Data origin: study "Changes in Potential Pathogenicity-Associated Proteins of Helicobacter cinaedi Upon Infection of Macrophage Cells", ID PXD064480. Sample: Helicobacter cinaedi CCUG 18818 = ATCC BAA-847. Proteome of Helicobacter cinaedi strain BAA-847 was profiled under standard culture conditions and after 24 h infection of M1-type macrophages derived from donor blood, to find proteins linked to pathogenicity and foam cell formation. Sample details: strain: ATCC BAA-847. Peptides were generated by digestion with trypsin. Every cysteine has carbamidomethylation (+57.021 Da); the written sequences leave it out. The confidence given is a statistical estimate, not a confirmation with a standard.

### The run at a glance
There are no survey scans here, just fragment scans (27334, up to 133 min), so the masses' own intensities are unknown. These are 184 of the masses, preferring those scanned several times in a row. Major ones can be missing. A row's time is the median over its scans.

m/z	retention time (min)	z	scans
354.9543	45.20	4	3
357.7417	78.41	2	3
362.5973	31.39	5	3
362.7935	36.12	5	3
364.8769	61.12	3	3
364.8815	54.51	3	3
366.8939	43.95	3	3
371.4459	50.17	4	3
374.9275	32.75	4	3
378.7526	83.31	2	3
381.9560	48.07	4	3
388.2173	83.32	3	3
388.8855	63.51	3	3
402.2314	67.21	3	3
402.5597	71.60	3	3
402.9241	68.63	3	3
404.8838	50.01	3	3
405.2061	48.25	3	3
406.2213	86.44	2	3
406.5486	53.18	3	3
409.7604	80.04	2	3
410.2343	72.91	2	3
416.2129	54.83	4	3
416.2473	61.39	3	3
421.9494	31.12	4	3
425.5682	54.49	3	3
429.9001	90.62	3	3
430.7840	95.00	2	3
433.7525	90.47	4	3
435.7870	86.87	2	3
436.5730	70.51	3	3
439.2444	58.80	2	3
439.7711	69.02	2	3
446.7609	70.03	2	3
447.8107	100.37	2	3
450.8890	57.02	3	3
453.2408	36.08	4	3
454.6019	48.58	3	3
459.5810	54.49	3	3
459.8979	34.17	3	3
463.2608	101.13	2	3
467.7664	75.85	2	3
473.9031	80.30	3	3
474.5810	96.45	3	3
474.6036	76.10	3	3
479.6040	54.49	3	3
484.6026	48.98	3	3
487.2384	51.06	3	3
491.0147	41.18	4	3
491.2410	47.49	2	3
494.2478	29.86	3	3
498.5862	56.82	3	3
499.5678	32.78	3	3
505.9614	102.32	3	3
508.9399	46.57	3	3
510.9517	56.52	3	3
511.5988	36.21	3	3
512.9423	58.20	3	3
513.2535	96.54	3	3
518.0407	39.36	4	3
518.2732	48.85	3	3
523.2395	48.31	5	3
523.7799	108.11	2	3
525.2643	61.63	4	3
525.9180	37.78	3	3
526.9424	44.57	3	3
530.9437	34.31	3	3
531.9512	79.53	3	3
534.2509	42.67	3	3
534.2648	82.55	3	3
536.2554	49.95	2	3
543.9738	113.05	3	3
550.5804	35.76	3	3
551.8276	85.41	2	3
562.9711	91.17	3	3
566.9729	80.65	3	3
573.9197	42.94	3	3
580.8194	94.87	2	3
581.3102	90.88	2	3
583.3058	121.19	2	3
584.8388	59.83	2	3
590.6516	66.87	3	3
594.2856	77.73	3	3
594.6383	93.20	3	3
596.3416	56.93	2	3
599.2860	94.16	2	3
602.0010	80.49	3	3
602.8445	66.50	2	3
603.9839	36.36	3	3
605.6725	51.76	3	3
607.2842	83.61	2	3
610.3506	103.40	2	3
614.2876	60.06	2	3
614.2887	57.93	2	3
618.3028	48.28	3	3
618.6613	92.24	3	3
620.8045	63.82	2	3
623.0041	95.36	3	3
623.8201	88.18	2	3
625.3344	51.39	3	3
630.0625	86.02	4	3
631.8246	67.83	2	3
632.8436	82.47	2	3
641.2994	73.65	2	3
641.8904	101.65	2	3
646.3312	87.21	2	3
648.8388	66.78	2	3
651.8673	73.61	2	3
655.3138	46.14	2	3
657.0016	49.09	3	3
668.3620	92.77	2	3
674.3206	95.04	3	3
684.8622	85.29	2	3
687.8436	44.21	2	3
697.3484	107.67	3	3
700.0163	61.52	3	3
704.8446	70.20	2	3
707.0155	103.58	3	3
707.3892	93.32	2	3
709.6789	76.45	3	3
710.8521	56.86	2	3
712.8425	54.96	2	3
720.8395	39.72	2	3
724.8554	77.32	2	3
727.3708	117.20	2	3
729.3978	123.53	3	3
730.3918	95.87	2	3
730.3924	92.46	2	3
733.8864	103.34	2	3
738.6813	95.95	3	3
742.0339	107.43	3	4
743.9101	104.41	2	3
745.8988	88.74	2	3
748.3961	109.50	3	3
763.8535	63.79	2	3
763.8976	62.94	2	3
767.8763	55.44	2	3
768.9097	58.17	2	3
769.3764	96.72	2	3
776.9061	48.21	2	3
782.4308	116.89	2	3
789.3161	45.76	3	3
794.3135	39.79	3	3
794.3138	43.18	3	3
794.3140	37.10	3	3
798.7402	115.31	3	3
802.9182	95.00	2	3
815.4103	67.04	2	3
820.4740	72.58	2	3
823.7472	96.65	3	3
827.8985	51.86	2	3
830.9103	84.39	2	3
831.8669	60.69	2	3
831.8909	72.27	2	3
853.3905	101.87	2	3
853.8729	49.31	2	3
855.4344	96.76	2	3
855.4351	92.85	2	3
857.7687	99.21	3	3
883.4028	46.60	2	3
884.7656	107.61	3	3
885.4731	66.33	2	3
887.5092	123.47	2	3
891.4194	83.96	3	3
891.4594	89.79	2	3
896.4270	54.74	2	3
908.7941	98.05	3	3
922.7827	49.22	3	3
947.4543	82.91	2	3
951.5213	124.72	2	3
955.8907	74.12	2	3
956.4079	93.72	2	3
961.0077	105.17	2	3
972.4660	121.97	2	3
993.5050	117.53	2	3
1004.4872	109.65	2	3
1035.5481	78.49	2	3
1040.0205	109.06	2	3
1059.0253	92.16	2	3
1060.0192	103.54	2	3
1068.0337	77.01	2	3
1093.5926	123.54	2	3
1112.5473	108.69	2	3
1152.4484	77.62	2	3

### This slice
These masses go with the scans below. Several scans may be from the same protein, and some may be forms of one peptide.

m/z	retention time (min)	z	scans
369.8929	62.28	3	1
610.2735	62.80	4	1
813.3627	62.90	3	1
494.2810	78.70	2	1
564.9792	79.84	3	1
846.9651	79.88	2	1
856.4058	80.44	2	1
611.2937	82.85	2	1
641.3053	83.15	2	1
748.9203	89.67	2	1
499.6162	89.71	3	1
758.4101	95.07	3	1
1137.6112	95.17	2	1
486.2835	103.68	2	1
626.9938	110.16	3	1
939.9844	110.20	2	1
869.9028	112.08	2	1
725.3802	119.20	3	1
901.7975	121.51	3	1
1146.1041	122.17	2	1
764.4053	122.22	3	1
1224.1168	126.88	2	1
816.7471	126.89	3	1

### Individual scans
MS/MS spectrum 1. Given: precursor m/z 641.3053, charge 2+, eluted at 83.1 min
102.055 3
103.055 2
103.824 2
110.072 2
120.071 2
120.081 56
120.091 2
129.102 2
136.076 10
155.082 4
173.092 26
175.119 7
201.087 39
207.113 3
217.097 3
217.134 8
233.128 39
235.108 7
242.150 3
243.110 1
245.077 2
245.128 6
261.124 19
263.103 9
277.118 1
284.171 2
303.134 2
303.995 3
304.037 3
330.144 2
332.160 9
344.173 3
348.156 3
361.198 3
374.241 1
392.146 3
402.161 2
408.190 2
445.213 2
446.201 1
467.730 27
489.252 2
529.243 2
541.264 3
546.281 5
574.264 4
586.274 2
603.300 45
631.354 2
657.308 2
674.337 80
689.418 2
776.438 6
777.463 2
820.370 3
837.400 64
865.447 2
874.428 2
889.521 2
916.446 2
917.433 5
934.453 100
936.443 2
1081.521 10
Annotation:
* 102.055 = imm E
* 120.081 = imm F
* 136.076 = imm Y
* 173.092 = a2
* 175.119 = y1
* 201.087 = b2
* 207.113 = YA-CO internal
* 217.134 = FP-CO internal
* 233.128 = PY-CO internal
* 235.108 = YA internal
* 243.110 = GGQ internal
* 245.128 = FP internal
* 261.124 = PY internal
* 277.118 = EF internal
* 330.144 = b3-H2O
* 332.160 = PYA internal
* 344.173 = y2-NH3
* 348.156 = b3
* 361.198 = y2
* 408.190 = FPY internal
* 445.213 = b4
* 446.201 = PYAGG internal
* 467.730 = y8++
* 489.252 = y3
* 541.264 = y9++
* 546.281 = y4
* 574.264 = PYAGGQ internal
* 586.274 = y5-NH3
* 603.300 = y5
* 657.308 = y6-NH3
* 674.337 = y6
* 820.370 = y7-NH3
* 837.400 = y7
* 917.433 = y8-NH3
* 934.453 = y8
* 1081.521 = y9
Candidate peptides:
1) AEFPYAGGQWR [99%]
Protein: Saccharopine dehydrogenase (LYS1, A0AAI8QG28)

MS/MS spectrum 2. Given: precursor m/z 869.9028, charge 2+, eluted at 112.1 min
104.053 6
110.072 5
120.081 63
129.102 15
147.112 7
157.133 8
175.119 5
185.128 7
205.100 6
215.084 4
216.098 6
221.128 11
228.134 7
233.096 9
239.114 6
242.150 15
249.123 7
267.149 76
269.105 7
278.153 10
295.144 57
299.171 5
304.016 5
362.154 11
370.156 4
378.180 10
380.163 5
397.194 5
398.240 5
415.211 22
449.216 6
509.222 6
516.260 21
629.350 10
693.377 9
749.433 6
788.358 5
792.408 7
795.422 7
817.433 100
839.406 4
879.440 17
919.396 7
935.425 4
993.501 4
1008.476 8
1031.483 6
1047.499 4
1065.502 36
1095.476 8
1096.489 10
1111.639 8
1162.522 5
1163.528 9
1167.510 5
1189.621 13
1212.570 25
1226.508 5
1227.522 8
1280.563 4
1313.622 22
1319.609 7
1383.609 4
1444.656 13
Annotation:
* 104.053 = imm M
* 110.072 = imm H
* 120.081 = imm F
* 129.102 = y1-H2O
* 147.112 = y1
* 205.100 = MT-CO internal
* 215.084 = MT-H2O internal
* 221.128 = TF-CO internal
* 233.096 = MT internal
* 239.114 = TH internal
* 249.123 = TF internal
* 267.149 = a2
* 269.105 = HM internal
* 278.153 = y2
* 295.144 = b2
* 362.154 = FMT-H2O internal
* 370.156 = THM internal
* 380.163 = FMT internal
* 415.211 = y3
* 509.222 = b4-H2O
* 516.260 = y4
* 629.350 = y5
* 792.408 = y6
* 879.440 = y7
* 1008.476 = y8
* 1047.499 = y9-H2O
* 1065.502 = y9
* 1212.570 = y10
* 1313.622 = y11
* 1444.656 = y12
Candidate peptides:
1) FFMTFGESYLTHMK [99%]
Protein: Saccharopine dehydrogenase (LYS1, A0AAI8QG28)
Likely co-fragmented peptide: AIGLGVMGEAEM[Oxidation]LACAK [z=2] - b2 185.128, b3 242.150, y3 378.180, y4 449.216, y10 1095.476

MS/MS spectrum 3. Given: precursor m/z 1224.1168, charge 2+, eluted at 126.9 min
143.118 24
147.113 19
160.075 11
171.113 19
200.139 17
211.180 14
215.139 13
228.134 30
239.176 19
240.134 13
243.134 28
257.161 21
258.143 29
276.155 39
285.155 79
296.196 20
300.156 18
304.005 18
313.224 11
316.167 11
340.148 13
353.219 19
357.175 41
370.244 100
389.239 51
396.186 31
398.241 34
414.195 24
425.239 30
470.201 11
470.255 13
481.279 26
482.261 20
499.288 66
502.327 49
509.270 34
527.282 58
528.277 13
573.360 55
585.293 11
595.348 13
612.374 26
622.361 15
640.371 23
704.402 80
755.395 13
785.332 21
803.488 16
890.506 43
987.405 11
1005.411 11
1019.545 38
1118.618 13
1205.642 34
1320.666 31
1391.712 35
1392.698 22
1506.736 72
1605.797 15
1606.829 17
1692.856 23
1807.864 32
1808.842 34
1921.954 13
Annotation:
* 143.118 = a2
* 147.113 = y1
* 171.113 = b2
* 200.139 = a3
* 215.139 = IE-CO internal
* 228.134 = b3
* 243.134 = IE internal
* 257.161 = a4
* 258.143 = y2-H2O
* 276.155 = y2
* 285.155 = b4
* 300.156 = GIE internal
* 316.167 = MAL internal
* 357.175 = GGIE internal
* 370.244 = a5
* 389.239 = y3
* 398.241 = b5
* 499.288 = a6
* 502.327 = y4
* 509.270 = b6-H2O
* 527.282 = b6
* 573.360 = y5
* 612.374 = a7
* 622.361 = b7-H2O
* 640.371 = b7
* 704.402 = y6
* 755.395 = b8
* 890.506 = y8
* 1019.545 = y9
* 1118.618 = y10
* 1205.642 = y11
* 1320.666 = y12
* 1391.712 = y13
* 1506.736 = y14
* 1605.797 = y15
* 1692.856 = y16
* 1807.864 = y17
Candidate peptides:
1) GLGGIEIDSVDADSVESVMALIEK [99%]
Protein: Saccharopine dehydrogenase (LYS1, A0AAI8QG28)

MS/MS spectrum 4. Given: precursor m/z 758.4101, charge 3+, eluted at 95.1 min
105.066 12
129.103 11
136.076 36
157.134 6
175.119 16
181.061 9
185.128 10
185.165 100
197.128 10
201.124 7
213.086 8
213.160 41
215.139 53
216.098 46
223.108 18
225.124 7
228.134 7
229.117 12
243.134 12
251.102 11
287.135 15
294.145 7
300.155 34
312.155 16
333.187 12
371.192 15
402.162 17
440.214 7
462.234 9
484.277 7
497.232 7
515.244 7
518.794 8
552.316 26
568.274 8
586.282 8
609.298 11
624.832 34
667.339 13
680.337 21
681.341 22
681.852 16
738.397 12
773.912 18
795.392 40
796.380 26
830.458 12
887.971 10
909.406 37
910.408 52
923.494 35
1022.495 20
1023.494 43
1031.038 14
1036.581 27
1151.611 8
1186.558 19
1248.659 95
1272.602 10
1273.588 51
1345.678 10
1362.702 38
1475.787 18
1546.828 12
Annotation:
* 136.076 = imm Y
* 157.134 = LA-CO internal
* 175.119 = y1
* 185.128 = LA internal
* 185.165 = a2
* 197.128 = TI-H2O internal
* 201.124 = DL-CO internal
* 213.086 = PD internal
* 213.160 = b2
* 215.139 = TI internal
* 216.098 = SQ internal
* 228.134 = LN internal
* 229.117 = DL internal
* 287.135 = SQA internal
* 300.155 = ADL internal
* 371.192 = ADLA internal
* 402.162 = SQAD internal
* 440.214 = LNPD internal
* 518.794 = y8++
* 552.316 = y4
* 624.832 = y10++
* 667.339 = y5
* 681.852 = y11++
* 738.397 = y12++
* 773.912 = y13++
* 795.392 = y6
* 830.458 = y14++
* 887.971 = y15++
* 923.494 = y7
* 1031.038 = y18++
* 1036.581 = y8
* 1151.611 = y9
* 1248.659 = y10
* 1345.678 = y11-NH3
* 1362.702 = y11
* 1475.787 = y12
* 1546.828 = y13
Candidate peptides:
1) LVSQADLALNPDLKQDTIYR [99%]
Protein: Saccharopine dehydrogenase (LYS1, A0AAI8QG28)
Likely co-fragmented peptide: EISYLNDAFESAR [z=2] - b2 243.134, y3 333.187, y4 462.234, y5 609.298, y6 680.337, y8 909.406, y9 1022.495

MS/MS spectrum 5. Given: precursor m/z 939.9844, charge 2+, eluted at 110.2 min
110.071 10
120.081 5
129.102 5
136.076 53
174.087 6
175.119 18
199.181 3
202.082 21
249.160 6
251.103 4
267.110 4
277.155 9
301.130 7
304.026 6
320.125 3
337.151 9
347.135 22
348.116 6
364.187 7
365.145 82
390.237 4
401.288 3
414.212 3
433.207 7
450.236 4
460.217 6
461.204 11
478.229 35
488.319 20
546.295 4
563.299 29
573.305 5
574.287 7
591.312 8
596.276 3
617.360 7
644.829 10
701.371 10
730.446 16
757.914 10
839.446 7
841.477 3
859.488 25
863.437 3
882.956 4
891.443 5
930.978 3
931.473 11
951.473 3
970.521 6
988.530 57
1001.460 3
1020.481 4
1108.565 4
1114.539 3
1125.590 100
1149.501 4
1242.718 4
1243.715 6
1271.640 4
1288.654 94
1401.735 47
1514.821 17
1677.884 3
Annotation:
* 110.071 = imm H
* 136.076 = imm Y
* 174.087 = a2
* 175.119 = y1
* 202.082 = b2
* 249.160 = YL-CO internal
* 251.103 = SY internal
* 267.110 = HE internal
* 277.155 = YL internal
* 301.130 = YH internal
* 337.151 = a3
* 347.135 = b3-H2O
* 348.116 = b3-NH3
* 364.187 = SYL internal
* 365.145 = b3
* 390.237 = YLL internal
* 401.288 = y3
* 414.212 = LYH internal
* 450.236 = a4
* 460.217 = b4-H2O
* 461.204 = b4-NH3
* 478.229 = b4
* 488.319 = y4
* 563.299 = y9++
* 573.305 = b5-H2O
* 574.287 = b5-NH3
* 591.312 = b5
* 617.360 = y5
* 644.829 = y10++
* 701.371 = y11++
* 730.446 = y6
* 757.914 = y12++
* 839.446 = y13++
* 841.477 = y7-H2O
* 859.488 = y7
* 863.437 = a7
* 882.956 = y14++
* 891.443 = b7
* 930.978 = parent-H2O++
* 931.473 = parent-NH3++
* 970.521 = y8-H2O
* 988.530 = y8
* 1020.481 = b8
* 1108.565 = y9-NH3
* 1125.590 = y9
* 1288.654 = y10
* 1401.735 = y11
* 1514.821 = y12
* 1677.884 = y13
Candidate peptides:
1) NSYLLYHEELESLIR [99%]
Protein: Saccharopine dehydrogenase (LYS1, A0AAI8QG28)

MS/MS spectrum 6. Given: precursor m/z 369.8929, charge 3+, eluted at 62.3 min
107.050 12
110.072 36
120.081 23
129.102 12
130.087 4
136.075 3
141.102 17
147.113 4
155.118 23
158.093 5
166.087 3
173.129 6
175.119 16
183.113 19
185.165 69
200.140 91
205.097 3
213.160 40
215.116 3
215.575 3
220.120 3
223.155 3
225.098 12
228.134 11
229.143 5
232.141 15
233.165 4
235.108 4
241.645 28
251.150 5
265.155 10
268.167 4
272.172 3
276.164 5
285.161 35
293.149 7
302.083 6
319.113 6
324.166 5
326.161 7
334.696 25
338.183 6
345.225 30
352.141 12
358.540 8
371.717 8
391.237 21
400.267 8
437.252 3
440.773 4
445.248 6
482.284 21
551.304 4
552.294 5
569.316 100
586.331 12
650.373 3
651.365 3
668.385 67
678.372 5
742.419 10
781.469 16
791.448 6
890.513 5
Annotation:
* 110.072 = imm H
* 158.093 = y1-NH3
* 175.119 = y1
* 185.165 = IV-CO internal
* 200.140 = a2
* 213.160 = IV internal
* 215.116 = y2-NH3
* 223.155 = HL-CO internal
* 225.098 = SH internal
* 228.134 = b2
* 232.141 = y2
* 241.645 = y4++
* 251.150 = HL internal
* 285.161 = y5++
* 324.166 = VSH internal
* 334.696 = y6++
* 338.183 = SHL internal
* 345.225 = y3
* 391.237 = y7++
* 437.252 = LVSH internal
* 440.773 = y8++
* 482.284 = y4
* 551.304 = y5-H2O
* 552.294 = y5-NH3
* 569.316 = y5
* 650.373 = y6-H2O
* 668.385 = y6
* 781.469 = y7
Candidate peptides:
1) NIVLVSHLGR [90%]

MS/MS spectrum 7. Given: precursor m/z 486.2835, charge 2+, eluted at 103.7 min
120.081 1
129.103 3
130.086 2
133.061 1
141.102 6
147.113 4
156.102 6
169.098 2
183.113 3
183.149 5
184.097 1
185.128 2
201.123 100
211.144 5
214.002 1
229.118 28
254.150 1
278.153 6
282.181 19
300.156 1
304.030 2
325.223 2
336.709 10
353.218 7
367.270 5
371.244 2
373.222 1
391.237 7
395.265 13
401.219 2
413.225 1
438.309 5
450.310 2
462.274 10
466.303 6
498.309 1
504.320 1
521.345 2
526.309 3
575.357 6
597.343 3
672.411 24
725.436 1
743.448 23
Annotation:
* 129.103 = y1-H2O
* 130.086 = y1-NH3
* 141.102 = AP-CO internal
* 147.113 = y1
* 169.098 = AP internal
* 183.149 = PL-CO internal
* 185.128 = IA internal
* 201.123 = a2
* 211.144 = PL internal
* 229.118 = b2
* 278.153 = y2
* 282.181 = IAP internal
* 300.156 = b3
* 336.709 = y6++
* 353.218 = APLA internal
* 391.237 = y3
* 395.265 = IAPL internal
* 462.274 = y4
* 526.309 = PLALM internal
* 575.357 = y5
* 672.411 = y6
* 743.448 = y7
Candidate peptides:
1) DIAPLALMK [99%]
Protein: Saccharopine dehydrogenase (LYS1, A0AAI8QG28)

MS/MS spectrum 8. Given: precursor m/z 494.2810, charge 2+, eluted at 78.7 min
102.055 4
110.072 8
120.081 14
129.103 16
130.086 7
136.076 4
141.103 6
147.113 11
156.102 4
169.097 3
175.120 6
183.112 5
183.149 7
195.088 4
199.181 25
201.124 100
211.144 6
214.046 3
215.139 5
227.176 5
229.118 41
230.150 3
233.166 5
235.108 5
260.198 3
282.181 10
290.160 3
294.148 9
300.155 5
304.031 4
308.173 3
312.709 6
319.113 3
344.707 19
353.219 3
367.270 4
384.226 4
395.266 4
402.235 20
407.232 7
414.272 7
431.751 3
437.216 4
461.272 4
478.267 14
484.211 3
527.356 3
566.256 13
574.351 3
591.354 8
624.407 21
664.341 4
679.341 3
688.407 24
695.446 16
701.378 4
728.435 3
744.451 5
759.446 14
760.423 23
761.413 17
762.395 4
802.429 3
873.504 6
Relative to scan 7, the neutral mass is about 16.00 Da heavier. Shared peaks include scan 7's b2, b3 and y1. Shifted by that mass: that scan's y2 to 294.148, y3 to 407.232, y4 to 478.267, y5 to 591.354, y6 to 688.407.
Annotation:
* 129.103 = y1-H2O
* 130.086 = y1-NH3
* 141.103 = AP-CO internal
* 147.113 = y1
* 169.097 = AP internal
* 183.149 = PL-CO internal
* 201.124 = a2
* 211.144 = PL internal
* 229.118 = b2
* 230.150 = y2-CH4SO
* 282.181 = IAP internal
* 294.148 = y2
* 300.155 = b3
* 312.709 = y6-CH4SO++
* 344.707 = y6++
* 353.219 = APLA internal
* 395.266 = IAPL internal
* 407.232 = y3
* 414.272 = y4-CH4SO
* 478.267 = y4
* 527.356 = y5-CH4SO
* 591.354 = y5
* 624.407 = y6-CH4SO
* 688.407 = y6
* 695.446 = y7-CH4SO
* 759.446 = y7
Candidate peptides:
1) DIAPLALM[Oxidation]K [99%]
Protein: Saccharopine dehydrogenase (LYS1, A0AAI8QG28)

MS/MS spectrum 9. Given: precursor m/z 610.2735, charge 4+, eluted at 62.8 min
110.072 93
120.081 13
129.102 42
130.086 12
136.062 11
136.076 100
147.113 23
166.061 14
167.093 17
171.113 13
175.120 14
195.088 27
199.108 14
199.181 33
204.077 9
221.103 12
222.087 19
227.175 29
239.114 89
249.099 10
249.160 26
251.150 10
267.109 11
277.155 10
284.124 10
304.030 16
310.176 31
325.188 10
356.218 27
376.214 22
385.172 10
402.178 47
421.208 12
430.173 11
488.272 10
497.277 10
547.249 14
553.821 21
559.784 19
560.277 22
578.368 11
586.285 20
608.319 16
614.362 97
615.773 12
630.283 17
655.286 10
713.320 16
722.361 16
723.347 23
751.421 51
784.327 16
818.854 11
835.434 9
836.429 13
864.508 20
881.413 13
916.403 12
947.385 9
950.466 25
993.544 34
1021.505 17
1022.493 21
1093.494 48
Annotation:
* 110.072 = imm H
* 120.081 = imm F
* 129.102 = y1-H2O
* 130.086 = y1-NH3
* 136.076 = imm Y
* 147.113 = y1
* 221.103 = b2-H2O
* 239.114 = b2
* 249.099 = EH-H2O internal
* 249.160 = YL-CO internal
* 267.109 = EH internal
* 277.155 = YL internal
* 310.176 = y2
* 402.178 = b3
* 421.208 = y3-H2O
* 430.173 = YEH internal
* 547.249 = y9++
* 586.285 = y4
* 615.773 = y10++
* 630.283 = b5
* 655.286 = PDSAHF internal
* 713.320 = b6-H2O
* 723.347 = y5
* 818.854 = y13++
* 881.413 = y7
* 1093.494 = y9
Candidate peptides:
1) THYLDTANYEHPDSAHFEYK [99%]
Protein: Saccharopine dehydrogenase (LYS1, A0AAI8QG28)
Likely co-fragmented peptide: ILEIHPQTLR [z=2] - y1 175.120, b2 227.175, b3 356.218, y5 614.362, y6 751.421, y7 864.508, y8 993.544

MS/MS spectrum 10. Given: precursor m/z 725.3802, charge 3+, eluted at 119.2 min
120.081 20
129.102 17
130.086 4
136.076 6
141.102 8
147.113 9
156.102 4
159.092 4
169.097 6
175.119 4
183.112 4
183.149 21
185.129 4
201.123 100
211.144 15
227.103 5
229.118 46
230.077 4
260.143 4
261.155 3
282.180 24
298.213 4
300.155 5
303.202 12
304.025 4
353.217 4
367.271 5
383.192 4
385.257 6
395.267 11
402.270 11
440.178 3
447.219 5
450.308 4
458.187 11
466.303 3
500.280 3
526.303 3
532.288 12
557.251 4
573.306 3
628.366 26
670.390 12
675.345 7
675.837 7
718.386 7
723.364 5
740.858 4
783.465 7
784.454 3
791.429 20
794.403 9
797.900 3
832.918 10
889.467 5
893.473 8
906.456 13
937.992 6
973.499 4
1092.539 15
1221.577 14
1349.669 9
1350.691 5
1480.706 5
Compared with scan 7, the neutral mass is about 1202.57 Da heavier. Recurring here: that scan's b2, b3 and y1. Shifted by that mass, divided by the ion's charge: scan 7's y2 to 1480.706 (y12 here), y6++ to 937.992 (y16++ here).
Annotation:
* 129.102 = y1-H2O
* 130.086 = y1-NH3
* 136.076 = imm Y
* 141.102 = AP-CO internal
* 147.113 = y1
* 159.092 = imm W
* 169.097 = AP internal
* 183.149 = PL-CO internal
* 185.129 = IA internal
* 201.123 = a2
* 211.144 = PL internal
* 227.103 = PE internal
* 229.118 = b2
* 260.143 = MK internal
* 282.180 = IAP internal
* 298.213 = LAL internal
* 300.155 = b3
* 303.202 = y3
* 353.217 = APLA internal
* 383.192 = PEVG internal
* 395.267 = IAPL internal
* 402.270 = y4
* 526.303 = PLALM internal
* 628.366 = y6
* 675.345 = y11++
* 740.858 = y12++
* 791.429 = y7
* 832.918 = y14++
* 889.467 = y15++
* 906.456 = y8
* 937.992 = y16++
* 973.499 = y17++
* 1092.539 = y9
* 1221.577 = y10
* 1349.669 = y11
* 1480.706 = y12
Candidate peptides:
1) DIAPLALMKEWDYPEVGVK [99%]
Protein: Saccharopine dehydrogenase (LYS1, A0AAI8QG28)

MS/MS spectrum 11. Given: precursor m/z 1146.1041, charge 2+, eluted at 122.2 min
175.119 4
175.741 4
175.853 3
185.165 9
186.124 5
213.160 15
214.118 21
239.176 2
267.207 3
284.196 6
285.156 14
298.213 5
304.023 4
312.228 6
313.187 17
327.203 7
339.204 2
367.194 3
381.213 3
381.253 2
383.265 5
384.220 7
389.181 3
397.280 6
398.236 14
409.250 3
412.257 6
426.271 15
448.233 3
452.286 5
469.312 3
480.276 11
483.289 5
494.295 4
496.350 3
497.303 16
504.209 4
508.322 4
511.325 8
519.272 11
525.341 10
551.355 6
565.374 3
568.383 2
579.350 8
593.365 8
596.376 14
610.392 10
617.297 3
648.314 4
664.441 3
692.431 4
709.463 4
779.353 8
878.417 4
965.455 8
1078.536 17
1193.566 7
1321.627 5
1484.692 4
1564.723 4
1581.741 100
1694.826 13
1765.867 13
Annotation:
* 175.119 = y1
* 185.165 = a2
* 186.124 = VN-CO internal
* 213.160 = b2
* 214.118 = VN internal
* 284.196 = VAL internal
* 285.156 = NVA internal
* 312.228 = b3
* 313.187 = VVN internal
* 381.253 = VALP internal
* 389.181 = PYQ internal
* 409.250 = b4-NH3
* 412.257 = VVNV internal
* 426.271 = b4
* 448.233 = y3
* 504.209 = PYQD internal
* 519.272 = y4
* 525.341 = b5
* 568.383 = a6
* 579.350 = b6-NH3
* 596.376 = b6
* 617.297 = PYQDL internal
* 648.314 = y5
* 692.431 = b7-NH3
* 709.463 = b7
* 779.353 = y6
* 878.417 = y7
* 965.455 = y8
* 1078.536 = y9
* 1193.566 = y10
* 1321.627 = y11
* 1484.692 = y12
* 1564.723 = y13-NH3
* 1581.741 = y13
* 1694.826 = y14
* 1765.867 = y15
Candidate peptides:
1) LVVNVALPYQDLSVMEACLR via the M+1 peak [99%]
Protein: Saccharopine dehydrogenase (LYS1, A0AAI8QG28)

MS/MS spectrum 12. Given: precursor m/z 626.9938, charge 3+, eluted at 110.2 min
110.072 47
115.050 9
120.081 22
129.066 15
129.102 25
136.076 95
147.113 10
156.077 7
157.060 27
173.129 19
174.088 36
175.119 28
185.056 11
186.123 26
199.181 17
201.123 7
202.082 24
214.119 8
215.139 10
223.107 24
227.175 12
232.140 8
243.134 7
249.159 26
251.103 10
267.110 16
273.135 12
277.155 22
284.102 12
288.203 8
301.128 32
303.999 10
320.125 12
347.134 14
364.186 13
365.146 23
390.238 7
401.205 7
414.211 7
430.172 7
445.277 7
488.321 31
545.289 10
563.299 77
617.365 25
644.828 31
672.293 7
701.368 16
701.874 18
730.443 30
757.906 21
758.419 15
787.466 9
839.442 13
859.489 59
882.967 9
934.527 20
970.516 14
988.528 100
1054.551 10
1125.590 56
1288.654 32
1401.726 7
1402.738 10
The same neutral mass as scan 5, in a different charge state and at about the same time. Shared peaks include scan 5's y9++, y10, y10++, y11, y11++, y12++, y13++ and y14++.
Annotation:
* 110.072 = imm H
* 136.076 = imm Y
* 173.129 = SL-CO internal
* 174.088 = a2
* 175.119 = y1
* 185.056 = b2-NH3
* 199.181 = LL-CO internal
* 201.123 = SL internal
* 202.082 = b2
* 215.139 = EL-CO internal
* 223.107 = SY-CO internal
* 227.175 = LL internal
* 243.134 = EL internal
* 249.159 = YL-CO internal
* 251.103 = SY internal
* 267.110 = HE internal
* 273.135 = YH-CO internal
* 277.155 = YL internal
* 288.203 = y2
* 301.128 = YH internal
* 347.134 = b3-H2O
* 364.186 = SYL internal
* 365.146 = b3
* 390.238 = YLL internal
* 414.211 = LYH internal
* 430.172 = YHE internal
* 488.321 = y4
* 563.299 = y9++
* 617.365 = y5
* 644.828 = y10++
* 701.368 = y11++
* 701.874 = y11++ iso1
* 730.443 = y6
* 757.906 = y12++
* 839.442 = y13++
* 859.489 = y7
* 882.967 = y14++
* 970.516 = y8-H2O
* 988.528 = y8
* 1125.590 = y9
* 1288.654 = y10
* 1401.726 = y11
* 1402.738 = y11 iso1
Candidate peptides:
1) NSYLLYHEELESLIR [99%]
Protein: Saccharopine dehydrogenase (LYS1, A0AAI8QG28)

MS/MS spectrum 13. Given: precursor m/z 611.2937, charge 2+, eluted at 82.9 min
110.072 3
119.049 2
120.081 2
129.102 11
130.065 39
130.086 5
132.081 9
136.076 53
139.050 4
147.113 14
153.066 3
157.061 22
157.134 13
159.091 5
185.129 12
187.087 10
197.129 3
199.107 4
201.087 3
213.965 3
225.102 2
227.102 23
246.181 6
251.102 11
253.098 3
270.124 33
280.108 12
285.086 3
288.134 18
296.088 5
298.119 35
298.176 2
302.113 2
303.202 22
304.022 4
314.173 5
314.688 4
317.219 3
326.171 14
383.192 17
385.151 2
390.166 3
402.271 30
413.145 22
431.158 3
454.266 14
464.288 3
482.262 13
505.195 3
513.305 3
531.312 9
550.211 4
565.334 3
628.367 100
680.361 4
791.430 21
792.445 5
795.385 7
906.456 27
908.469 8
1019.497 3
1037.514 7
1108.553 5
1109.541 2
Against scan 10, the neutral mass is about 952.55 Da lighter. Shared peaks include that scan's y1, y3, y4, y6, y7 and y8.
Annotation:
* 129.102 = y1-H2O
* 130.086 = y1-NH3
* 136.076 = imm Y
* 147.113 = y1
* 159.091 = imm W
* 199.107 = PE-CO internal
* 227.102 = PE internal
* 246.181 = y2
* 288.134 = a2
* 298.119 = b2-H2O
* 302.113 = WD internal
* 303.202 = y3
* 314.688 = y6++
* 326.171 = PEV internal
* 383.192 = PEVG internal
* 390.166 = YPE internal
* 402.271 = y4
* 413.145 = b3-H2O
* 431.158 = b3
* 482.262 = PEVGV internal
* 505.195 = DYPE internal
* 513.305 = y5-H2O
* 531.312 = y5
* 628.367 = y6
* 791.430 = y7
* 906.456 = y8
Candidate peptides:
1) EWDYPEVGVK [99%]
Protein: Saccharopine dehydrogenase (LYS1, A0AAI8QG28)

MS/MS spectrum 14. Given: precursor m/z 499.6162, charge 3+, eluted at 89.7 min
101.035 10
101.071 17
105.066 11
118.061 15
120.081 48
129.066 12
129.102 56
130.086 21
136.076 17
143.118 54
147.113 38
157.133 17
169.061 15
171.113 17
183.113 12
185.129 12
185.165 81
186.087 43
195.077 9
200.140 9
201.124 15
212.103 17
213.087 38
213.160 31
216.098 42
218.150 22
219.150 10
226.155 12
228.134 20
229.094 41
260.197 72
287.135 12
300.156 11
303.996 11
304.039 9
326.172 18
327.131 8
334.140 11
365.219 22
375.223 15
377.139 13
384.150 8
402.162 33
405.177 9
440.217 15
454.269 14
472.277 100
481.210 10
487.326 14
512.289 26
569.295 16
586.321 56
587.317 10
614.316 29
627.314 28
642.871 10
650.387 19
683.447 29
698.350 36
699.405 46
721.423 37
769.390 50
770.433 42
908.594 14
Against scan 4, this peptide measures about 776.38 Da lighter. Recurring here: that scan's b2. Shifted by that mass: that scan's y7 to 147.113 (y1 here), y8 to 260.197 (y2 here), y9 to 375.223 (y3 here), y10 to 472.277 (y4 here), y11 to 586.321 (y5 here).
Annotation:
* 101.071 = imm Q
* 129.102 = y1-H2O
* 130.086 = y1-NH3
* 147.113 = y1
* 185.165 = a2
* 213.160 = b2
* 260.197 = y2
* 287.135 = SQA internal
* 300.156 = ADL internal
* 326.172 = PDL internal
* 327.131 = NPD internal
* 375.223 = y3
* 402.162 = SQAD internal
* 440.217 = LNPD internal
* 454.269 = y4-H2O
* 472.277 = y4
* 569.295 = y5-NH3
* 586.321 = y5
* 614.316 = b6
* 699.405 = y6
* 770.433 = y7
Candidate peptides:
1) LVSQADLALNPDLK [99%]
Protein: Saccharopine dehydrogenase (LYS1, A0AAI8QG28)

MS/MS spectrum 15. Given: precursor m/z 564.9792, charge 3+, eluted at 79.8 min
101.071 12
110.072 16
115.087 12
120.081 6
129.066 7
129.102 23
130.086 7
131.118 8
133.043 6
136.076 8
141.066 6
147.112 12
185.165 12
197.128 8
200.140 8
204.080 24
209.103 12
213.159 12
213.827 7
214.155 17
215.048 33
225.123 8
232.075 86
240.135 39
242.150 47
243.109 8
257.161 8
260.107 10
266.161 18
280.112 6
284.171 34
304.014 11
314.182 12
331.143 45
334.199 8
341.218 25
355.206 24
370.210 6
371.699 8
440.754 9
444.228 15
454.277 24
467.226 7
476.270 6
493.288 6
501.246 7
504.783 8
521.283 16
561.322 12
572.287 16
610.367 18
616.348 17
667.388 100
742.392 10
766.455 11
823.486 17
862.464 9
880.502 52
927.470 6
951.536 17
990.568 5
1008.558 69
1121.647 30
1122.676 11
Annotation:
* 101.071 = imm Q
* 110.072 = imm H
* 129.066 = GA internal
* 129.102 = y1-H2O
* 130.086 = y1-NH3
* 133.043 = imm C(cam)
* 147.112 = y1
* 185.165 = VL-CO internal
* 204.080 = a2
* 209.103 = AH internal
* 213.159 = VL internal
* 214.155 = LQ-CO internal
* 232.075 = b2
* 242.150 = LQ internal
* 243.109 = GAGG internal
* 260.107 = CV internal
* 266.161 = y2-H2O
* 284.171 = y2
* 331.143 = b3
* 334.199 = y7++
* 341.218 = VLQ internal
* 355.206 = y3
* 370.210 = QIGA internal
* 440.754 = y10++
* 444.228 = b4
* 454.277 = y4
* 476.270 = y11++
* 501.246 = CVLQ internal
* 504.783 = y12++
* 561.322 = y13++
* 572.287 = b5
* 610.367 = y6
* 667.388 = y7
* 742.392 = b7
* 766.455 = y8
* 823.486 = y9
* 880.502 = y10
* 927.470 = b10
* 951.536 = y11
* 1008.558 = y12
* 1121.647 = y13
Candidate peptides:
1) ACVLQIGAGGVGGVVAHK [99%]
Protein: Saccharopine dehydrogenase (LYS1, A0AAI8QG28)

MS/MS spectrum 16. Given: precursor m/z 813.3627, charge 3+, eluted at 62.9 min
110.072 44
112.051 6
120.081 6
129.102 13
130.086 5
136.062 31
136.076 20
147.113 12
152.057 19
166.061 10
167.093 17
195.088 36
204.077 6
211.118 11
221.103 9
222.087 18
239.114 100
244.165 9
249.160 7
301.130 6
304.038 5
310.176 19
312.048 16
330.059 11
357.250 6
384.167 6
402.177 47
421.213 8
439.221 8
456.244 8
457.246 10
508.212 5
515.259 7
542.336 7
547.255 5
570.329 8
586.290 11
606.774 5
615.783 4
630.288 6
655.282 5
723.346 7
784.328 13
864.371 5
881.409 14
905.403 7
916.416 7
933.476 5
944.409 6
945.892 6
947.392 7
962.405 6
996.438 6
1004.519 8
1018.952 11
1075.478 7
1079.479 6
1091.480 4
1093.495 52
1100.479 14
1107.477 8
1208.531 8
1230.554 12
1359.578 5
The same neutral mass as scan 9, in a different charge state and at about the same time. Shared peaks include scan 9's y1, y2, y4, y5, y7, y9, y9++ and y10++.
Annotation:
* 110.072 = imm H
* 120.081 = imm F
* 129.102 = y1-H2O
* 130.086 = y1-NH3
* 136.076 = imm Y
* 147.113 = y1
* 211.118 = a2
* 221.103 = b2-H2O
* 239.114 = b2
* 301.130 = HY internal
* 310.176 = y2
* 384.167 = b3-H2O
* 402.177 = b3
* 421.213 = y3-H2O
* 439.221 = y3
* 508.212 = PDSAH internal
* 515.259 = b4
* 547.255 = y9++
* 586.290 = y4
* 606.774 = y10-H2O++
* 615.783 = y10++
* 630.288 = b5
* 655.282 = PDSAHF internal
* 723.346 = y5
* 881.409 = y7
* 916.416 = b8
* 962.405 = y16++
* 996.438 = y8
* 1018.952 = y17++
* 1075.478 = y9-H2O
* 1079.479 = b9
* 1091.480 = y18-H2O++
* 1093.495 = y9
* 1100.479 = y18++
* 1208.531 = b10
* 1230.554 = y10
* 1359.578 = y11
Candidate peptides:
1) THYLDTANYEHPDSAHFEYK [99%]
Protein: Saccharopine dehydrogenase (LYS1, A0AAI8QG28)

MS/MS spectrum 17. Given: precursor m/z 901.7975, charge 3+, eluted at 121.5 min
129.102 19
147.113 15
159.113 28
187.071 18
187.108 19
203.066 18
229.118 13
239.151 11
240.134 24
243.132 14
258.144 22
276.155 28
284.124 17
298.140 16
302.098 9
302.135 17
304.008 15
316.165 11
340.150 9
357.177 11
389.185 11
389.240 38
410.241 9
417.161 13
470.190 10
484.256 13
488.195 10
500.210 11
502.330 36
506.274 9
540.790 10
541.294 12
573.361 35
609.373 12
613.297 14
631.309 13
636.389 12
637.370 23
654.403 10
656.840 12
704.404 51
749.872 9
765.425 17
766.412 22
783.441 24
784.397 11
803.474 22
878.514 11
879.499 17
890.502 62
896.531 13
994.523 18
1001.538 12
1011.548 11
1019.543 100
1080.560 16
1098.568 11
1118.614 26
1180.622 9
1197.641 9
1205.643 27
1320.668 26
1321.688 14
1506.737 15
Against scan 3, this peptide measures about 256.15 Da heavier. Shared peaks include that scan's y5, y6, y8, y9, y10, y11, y12 and y14. Shifted by that mass: scan 3's b5 to 654.403 (b7 here), b6 to 783.441 (b8 here), b7 to 896.531 (b9 here), b8 to 1011.548 (b10 here).
Annotation:
* 129.102 = y1-H2O
* 147.113 = y1
* 159.113 = SV-CO internal
* 187.071 = DA internal
* 187.108 = SV internal
* 203.066 = DS internal
* 229.118 = ID internal
* 239.151 = b2-H2O
* 240.134 = b2-NH3
* 243.132 = IE internal
* 258.144 = y2-H2O
* 276.155 = y2
* 284.124 = DSV-H2O internal
* 302.098 = DAD internal
* 302.135 = DSV internal
* 357.177 = GGIE internal
* 389.185 = SVMA internal
* 389.240 = y3
* 410.241 = b4-NH3
* 417.161 = DSVD internal
* 502.330 = y4
* 506.274 = b10++
* 540.790 = b11-H2O++
* 541.294 = b11-H2O++ iso1
* 573.361 = y5
* 636.389 = b7-H2O
* 637.370 = b7-NH3
* 654.403 = b7
* 656.840 = b13++
* 704.404 = y6
* 749.872 = b15++
* 765.425 = b8-H2O
* 766.412 = b8-NH3
* 783.441 = b8
* 803.474 = y7
* 878.514 = b9-H2O
* 879.499 = b9-NH3
* 890.502 = y8
* 896.531 = b9
* 994.523 = b10-NH3
* 1001.538 = y9-H2O
* 1011.548 = b10
* 1019.543 = y9
* 1080.560 = b11-H2O
* 1098.568 = b11
* 1118.614 = y10
* 1180.622 = b12-NH3
* 1197.641 = b12
* 1205.643 = y11
* 1320.668 = y12
* 1506.737 = y14
Candidate peptides:
1) QKGLGGIEIDSVDADSVESVMALIEK [99%]
Protein: Saccharopine dehydrogenase (LYS1, A0AAI8QG28)

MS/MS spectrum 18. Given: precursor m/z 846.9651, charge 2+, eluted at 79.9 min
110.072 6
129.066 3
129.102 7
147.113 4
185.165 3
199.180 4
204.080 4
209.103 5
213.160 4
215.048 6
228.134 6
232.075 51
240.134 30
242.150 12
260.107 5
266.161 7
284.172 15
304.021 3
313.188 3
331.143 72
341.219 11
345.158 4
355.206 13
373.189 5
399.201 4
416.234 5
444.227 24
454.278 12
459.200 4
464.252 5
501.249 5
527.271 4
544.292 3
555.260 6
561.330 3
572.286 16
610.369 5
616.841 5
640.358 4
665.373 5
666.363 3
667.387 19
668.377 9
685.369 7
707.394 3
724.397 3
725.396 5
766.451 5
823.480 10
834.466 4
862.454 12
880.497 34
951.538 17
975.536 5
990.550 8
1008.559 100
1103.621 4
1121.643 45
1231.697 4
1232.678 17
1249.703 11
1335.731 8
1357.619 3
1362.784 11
The same neutral mass as scan 15, in a different charge state and at about the same time. Shared peaks include that scan's y7, y8, y9, y10, y11, y12, y13 and y13++.
Annotation:
* 110.072 = imm H
* 129.066 = GA internal
* 129.102 = y1-H2O
* 147.113 = y1
* 185.165 = VL-CO internal
* 204.080 = a2
* 209.103 = AH internal
* 213.160 = VL internal
* 232.075 = b2
* 242.150 = LQ internal
* 260.107 = CV internal
* 266.161 = y2-H2O
* 284.172 = y2
* 313.188 = VGGV internal
* 331.143 = b3
* 341.219 = VLQ internal
* 355.206 = y3
* 373.189 = CVL internal
* 416.234 = a4
* 444.227 = b4
* 454.278 = y4
* 501.249 = CVLQ internal
* 544.292 = a5
* 555.260 = b5-NH3
* 561.330 = y13++
* 572.286 = b5
* 610.369 = y6
* 616.841 = y14-NH3++
* 667.387 = y7
* 685.369 = b6
* 766.451 = y8
* 823.480 = y9
* 880.497 = y10
* 951.538 = y11
* 1008.559 = y12
* 1121.643 = y13
* 1232.678 = y14-NH3
* 1249.703 = y14
* 1362.784 = y15
Candidate peptides:
1) ACVLQIGAGGVGGVVAHK [99%]
Protein: Saccharopine dehydrogenase (LYS1, A0AAI8QG28)

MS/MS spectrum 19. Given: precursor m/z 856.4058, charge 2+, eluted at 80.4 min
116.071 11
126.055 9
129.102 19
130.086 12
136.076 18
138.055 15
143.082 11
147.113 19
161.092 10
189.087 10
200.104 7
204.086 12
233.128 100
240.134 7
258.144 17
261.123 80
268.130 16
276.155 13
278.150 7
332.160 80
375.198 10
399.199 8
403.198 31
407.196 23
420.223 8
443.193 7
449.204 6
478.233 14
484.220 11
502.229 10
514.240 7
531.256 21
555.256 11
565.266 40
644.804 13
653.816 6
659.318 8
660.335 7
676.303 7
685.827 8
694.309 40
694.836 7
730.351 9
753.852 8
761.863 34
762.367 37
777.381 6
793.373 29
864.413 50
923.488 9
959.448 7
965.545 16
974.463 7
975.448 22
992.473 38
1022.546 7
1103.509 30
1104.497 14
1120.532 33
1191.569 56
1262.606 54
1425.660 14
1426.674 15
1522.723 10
Annotation: none
Candidate peptides: no reliable match

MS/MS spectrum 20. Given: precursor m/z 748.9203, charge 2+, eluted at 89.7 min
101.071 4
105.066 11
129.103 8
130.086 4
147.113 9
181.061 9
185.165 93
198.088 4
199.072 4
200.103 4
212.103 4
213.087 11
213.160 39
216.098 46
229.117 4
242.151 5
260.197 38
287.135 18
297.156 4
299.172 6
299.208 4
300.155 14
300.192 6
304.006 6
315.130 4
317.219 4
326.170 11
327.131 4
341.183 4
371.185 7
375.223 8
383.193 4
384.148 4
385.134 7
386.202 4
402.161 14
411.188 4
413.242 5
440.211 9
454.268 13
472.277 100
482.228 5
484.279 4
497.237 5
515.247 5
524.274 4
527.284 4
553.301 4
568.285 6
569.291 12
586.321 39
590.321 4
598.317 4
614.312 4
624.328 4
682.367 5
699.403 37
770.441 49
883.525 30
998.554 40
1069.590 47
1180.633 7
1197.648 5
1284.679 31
The same neutral mass as scan 14, at another charge and at about the same time. The peaks in common include scan 14's b6, y1, y2, y3, y4, y5, y6 and y7.
Annotation:
* 101.071 = imm Q
* 129.103 = y1-H2O
* 130.086 = y1-NH3
* 147.113 = y1
* 185.165 = a2
* 198.088 = SQ-H2O internal
* 200.103 = QA internal
* 212.103 = NP internal
* 213.087 = PD internal
* 213.160 = b2
* 216.098 = SQ internal
* 229.117 = DL internal
* 260.197 = y2
* 287.135 = SQA internal
* 299.172 = ALN internal
* 300.155 = ADL internal
* 300.192 = b3
* 315.130 = QAD internal
* 326.170 = PDL internal
* 327.131 = NPD internal
* 375.223 = y3
* 386.202 = VSQA internal
* 402.161 = SQAD internal
* 413.242 = DLAL internal
* 440.211 = LNPD internal
* 454.268 = y4-H2O
* 472.277 = y4
* 569.291 = y5-NH3
* 586.321 = y5
* 590.321 = y11-H2O++
* 614.312 = b6
* 699.403 = y6
* 770.441 = y7
* 883.525 = y8
* 998.554 = y9
* 1069.590 = y10
* 1197.648 = y11
* 1284.679 = y12
Candidate peptides:
1) LVSQADLALNPDLK [99%]
Protein: Saccharopine dehydrogenase (LYS1, A0AAI8QG28)

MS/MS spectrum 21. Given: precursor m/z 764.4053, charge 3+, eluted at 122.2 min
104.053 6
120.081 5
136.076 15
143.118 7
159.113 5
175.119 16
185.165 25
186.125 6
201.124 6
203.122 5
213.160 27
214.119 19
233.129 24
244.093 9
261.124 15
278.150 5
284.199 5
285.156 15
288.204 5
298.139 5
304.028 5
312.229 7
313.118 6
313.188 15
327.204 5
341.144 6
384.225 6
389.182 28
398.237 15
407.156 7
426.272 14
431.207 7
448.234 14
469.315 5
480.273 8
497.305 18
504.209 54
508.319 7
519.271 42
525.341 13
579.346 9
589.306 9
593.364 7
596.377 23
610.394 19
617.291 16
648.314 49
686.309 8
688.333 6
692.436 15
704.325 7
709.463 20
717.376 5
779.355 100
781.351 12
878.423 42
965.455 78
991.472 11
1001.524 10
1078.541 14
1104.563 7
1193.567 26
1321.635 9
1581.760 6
Annotation:
* 104.053 = imm M
* 136.076 = imm Y
* 175.119 = y1
* 185.165 = a2
* 186.125 = VN-CO internal
* 201.124 = LS internal
* 213.160 = b2
* 214.119 = VN internal
* 233.129 = PY-CO internal
* 244.093 = QD internal
* 261.124 = PY internal
* 284.199 = VAL internal
* 285.156 = NVA internal
* 288.204 = y2
* 312.229 = b3
* 313.188 = VVN internal
* 384.225 = VNVA internal
* 389.182 = PYQ internal
* 407.156 = YQD internal
* 426.272 = b4
* 431.207 = y3-NH3
* 448.234 = y3
* 504.209 = PYQD internal
* 508.319 = b5-NH3
* 519.271 = y4
* 525.341 = b5
* 579.346 = b6-NH3
* 596.377 = b6
* 617.291 = PYQDL internal
* 648.314 = y5
* 692.436 = b7-NH3
* 704.325 = PYQDLS internal
* 709.463 = b7
* 779.355 = y6
* 878.423 = y7
* 965.455 = y8
* 1078.541 = y9
* 1193.567 = y10
* 1321.635 = y11
Candidate peptides:
1) LVVNVALPYQDLSVMEACLR via the M+1 peak [99%]
Protein: Saccharopine dehydrogenase (LYS1, A0AAI8QG28)

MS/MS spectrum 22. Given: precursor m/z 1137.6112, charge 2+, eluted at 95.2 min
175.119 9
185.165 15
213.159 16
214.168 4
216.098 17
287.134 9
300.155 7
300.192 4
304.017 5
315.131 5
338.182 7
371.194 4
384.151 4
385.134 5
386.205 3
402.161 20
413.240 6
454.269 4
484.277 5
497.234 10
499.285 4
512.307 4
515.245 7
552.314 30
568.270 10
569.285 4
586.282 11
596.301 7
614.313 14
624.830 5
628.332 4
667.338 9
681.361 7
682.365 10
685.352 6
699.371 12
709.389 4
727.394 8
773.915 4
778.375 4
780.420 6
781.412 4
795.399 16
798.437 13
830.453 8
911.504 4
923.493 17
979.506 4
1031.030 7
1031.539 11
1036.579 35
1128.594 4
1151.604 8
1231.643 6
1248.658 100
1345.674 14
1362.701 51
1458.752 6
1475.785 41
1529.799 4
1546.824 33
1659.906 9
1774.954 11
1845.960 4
Annotation:
* 175.119 = y1
* 185.165 = a2
* 213.159 = b2
* 216.098 = SQ internal
* 287.134 = SQA internal
* 300.155 = ADL internal
* 300.192 = b3
* 315.131 = QAD internal
* 338.182 = y2
* 371.194 = ADLA internal
* 386.205 = VSQA internal
* 402.161 = SQAD internal
* 413.240 = DLAL internal
* 454.269 = PDLK internal
* 499.285 = b5
* 552.314 = y4
* 596.301 = b6-H2O
* 614.313 = b6
* 624.830 = y10++
* 667.338 = y5
* 709.389 = b7-H2O
* 727.394 = b7
* 773.915 = y13++
* 778.375 = y6-NH3
* 780.420 = b8-H2O
* 781.412 = b8-NH3
* 795.399 = y6
* 798.437 = b8
* 830.453 = y14++
* 923.493 = y7
* 1031.030 = y18++
* 1031.539 = y18++ iso1
* 1036.579 = y8
* 1128.594 = parent-NH3++
* 1151.604 = y9
* 1248.658 = y10
* 1345.674 = y11-NH3
* 1362.701 = y11
* 1458.752 = y12-NH3
* 1475.785 = y12
* 1529.799 = y13-NH3
* 1546.824 = y13
* 1659.906 = y14
* 1845.960 = y16
Candidate peptides:
1) LVSQADLALNPDLKQDTIYR via the M+1 peak [99%]
Protein: Saccharopine dehydrogenase (LYS1, A0AAI8QG28)

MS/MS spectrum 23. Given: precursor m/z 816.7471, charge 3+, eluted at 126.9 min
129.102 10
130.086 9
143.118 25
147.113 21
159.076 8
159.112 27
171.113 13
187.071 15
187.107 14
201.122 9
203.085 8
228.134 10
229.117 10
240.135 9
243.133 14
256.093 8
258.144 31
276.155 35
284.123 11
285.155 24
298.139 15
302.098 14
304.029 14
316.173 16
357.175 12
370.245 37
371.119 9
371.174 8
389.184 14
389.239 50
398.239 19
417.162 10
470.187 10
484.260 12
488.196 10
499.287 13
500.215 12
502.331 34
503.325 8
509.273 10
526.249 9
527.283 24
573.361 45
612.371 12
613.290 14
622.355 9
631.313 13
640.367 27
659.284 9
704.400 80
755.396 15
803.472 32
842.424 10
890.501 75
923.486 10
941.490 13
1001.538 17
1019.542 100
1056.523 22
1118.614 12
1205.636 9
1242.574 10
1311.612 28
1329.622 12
Annotation:
* 129.102 = y1-H2O
* 130.086 = y1-NH3
* 143.118 = a2
* 147.113 = y1
* 159.076 = DA-CO internal
* 159.112 = SV-CO internal
* 171.113 = b2
* 187.071 = DA internal
* 187.107 = SV internal
* 201.122 = ID-CO internal
* 203.085 = MA internal
* 228.134 = b3
* 229.117 = ID internal
* 243.133 = IE internal
* 258.144 = y2-H2O
* 276.155 = y2
* 285.155 = b4
* 302.098 = DAD internal
* 357.175 = GGIE internal
* 370.245 = a5
* 389.184 = SVMA internal
* 389.239 = y3
* 398.239 = b5
* 417.162 = DSVD internal
* 499.287 = a6
* 509.273 = b6-H2O
* 527.283 = b6
* 573.361 = y5
* 612.371 = a7
* 622.355 = b7-H2O
* 640.367 = b7
* 704.400 = y6
* 755.396 = b8
* 803.472 = y7
* 842.424 = b9
* 890.501 = y8
* 923.486 = b10-H2O
* 941.490 = b10
* 1001.538 = y9-H2O
* 1019.542 = y9
* 1056.523 = b11
* 1118.614 = y10
* 1205.636 = y11
* 1242.574 = b13
* 1311.612 = b14-H2O
* 1329.622 = b14
Candidate peptides:
1) GLGGIEIDSVDADSVESVMALIEK via the M+1 peak [99%]
Protein: Saccharopine dehydrogenase (LYS1, A0AAI8QG28)

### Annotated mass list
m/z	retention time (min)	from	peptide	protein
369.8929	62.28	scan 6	NIVLVSHLGR	-
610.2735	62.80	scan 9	THYLDTANYEHPDSAHFEYK	LYS1
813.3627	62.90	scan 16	THYLDTANYEHPDSAHFEYK	LYS1
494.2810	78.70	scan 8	DIAPLALM[Oxidation]K	LYS1
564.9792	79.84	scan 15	ACVLQIGAGGVGGVVAHK	LYS1
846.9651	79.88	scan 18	ACVLQIGAGGVGGVVAHK	LYS1
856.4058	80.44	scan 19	unlabelled	-
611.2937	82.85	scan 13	EWDYPEVGVK	LYS1
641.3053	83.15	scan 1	AEFPYAGGQWR	LYS1
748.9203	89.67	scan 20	LVSQADLALNPDLK	LYS1
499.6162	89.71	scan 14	LVSQADLALNPDLK	LYS1
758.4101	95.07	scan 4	LVSQADLALNPDLKQDTIYR	LYS1
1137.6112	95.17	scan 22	LVSQADLALNPDLKQDTIYR via the M+1 peak	LYS1
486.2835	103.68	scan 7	DIAPLALMK	LYS1
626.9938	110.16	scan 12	NSYLLYHEELESLIR	LYS1
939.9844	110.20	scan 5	NSYLLYHEELESLIR	LYS1
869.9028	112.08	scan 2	FFMTFGESYLTHMK	LYS1
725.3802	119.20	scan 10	DIAPLALMKEWDYPEVGVK	LYS1
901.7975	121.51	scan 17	QKGLGGIEIDSVDADSVESVMALIEK	LYS1
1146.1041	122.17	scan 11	LVVNVALPYQDLSVMEACLR via the M+1 peak	LYS1
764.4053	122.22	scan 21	LVVNVALPYQDLSVMEACLR via the M+1 peak	LYS1
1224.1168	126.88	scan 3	GLGGIEIDSVDADSVESVMALIEK	LYS1
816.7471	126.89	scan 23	GLGGIEIDSVDADSVESVMALIEK via the M+1 peak	LYS1

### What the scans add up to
- Scans 1, 2, 3, 4, 5, 7, 8, 9, 10, 11, 12, 13, 14, 15, 16, 17, 18, 20, 21, 22 and 23: 13 peptides of Saccharopine dehydrogenase (LYS1, A0AAI8QG28). These scans cover residues 2-19, 49-74, 79-98, 101-120, 213-232, 296-340 and 350-363 of its 612 residues.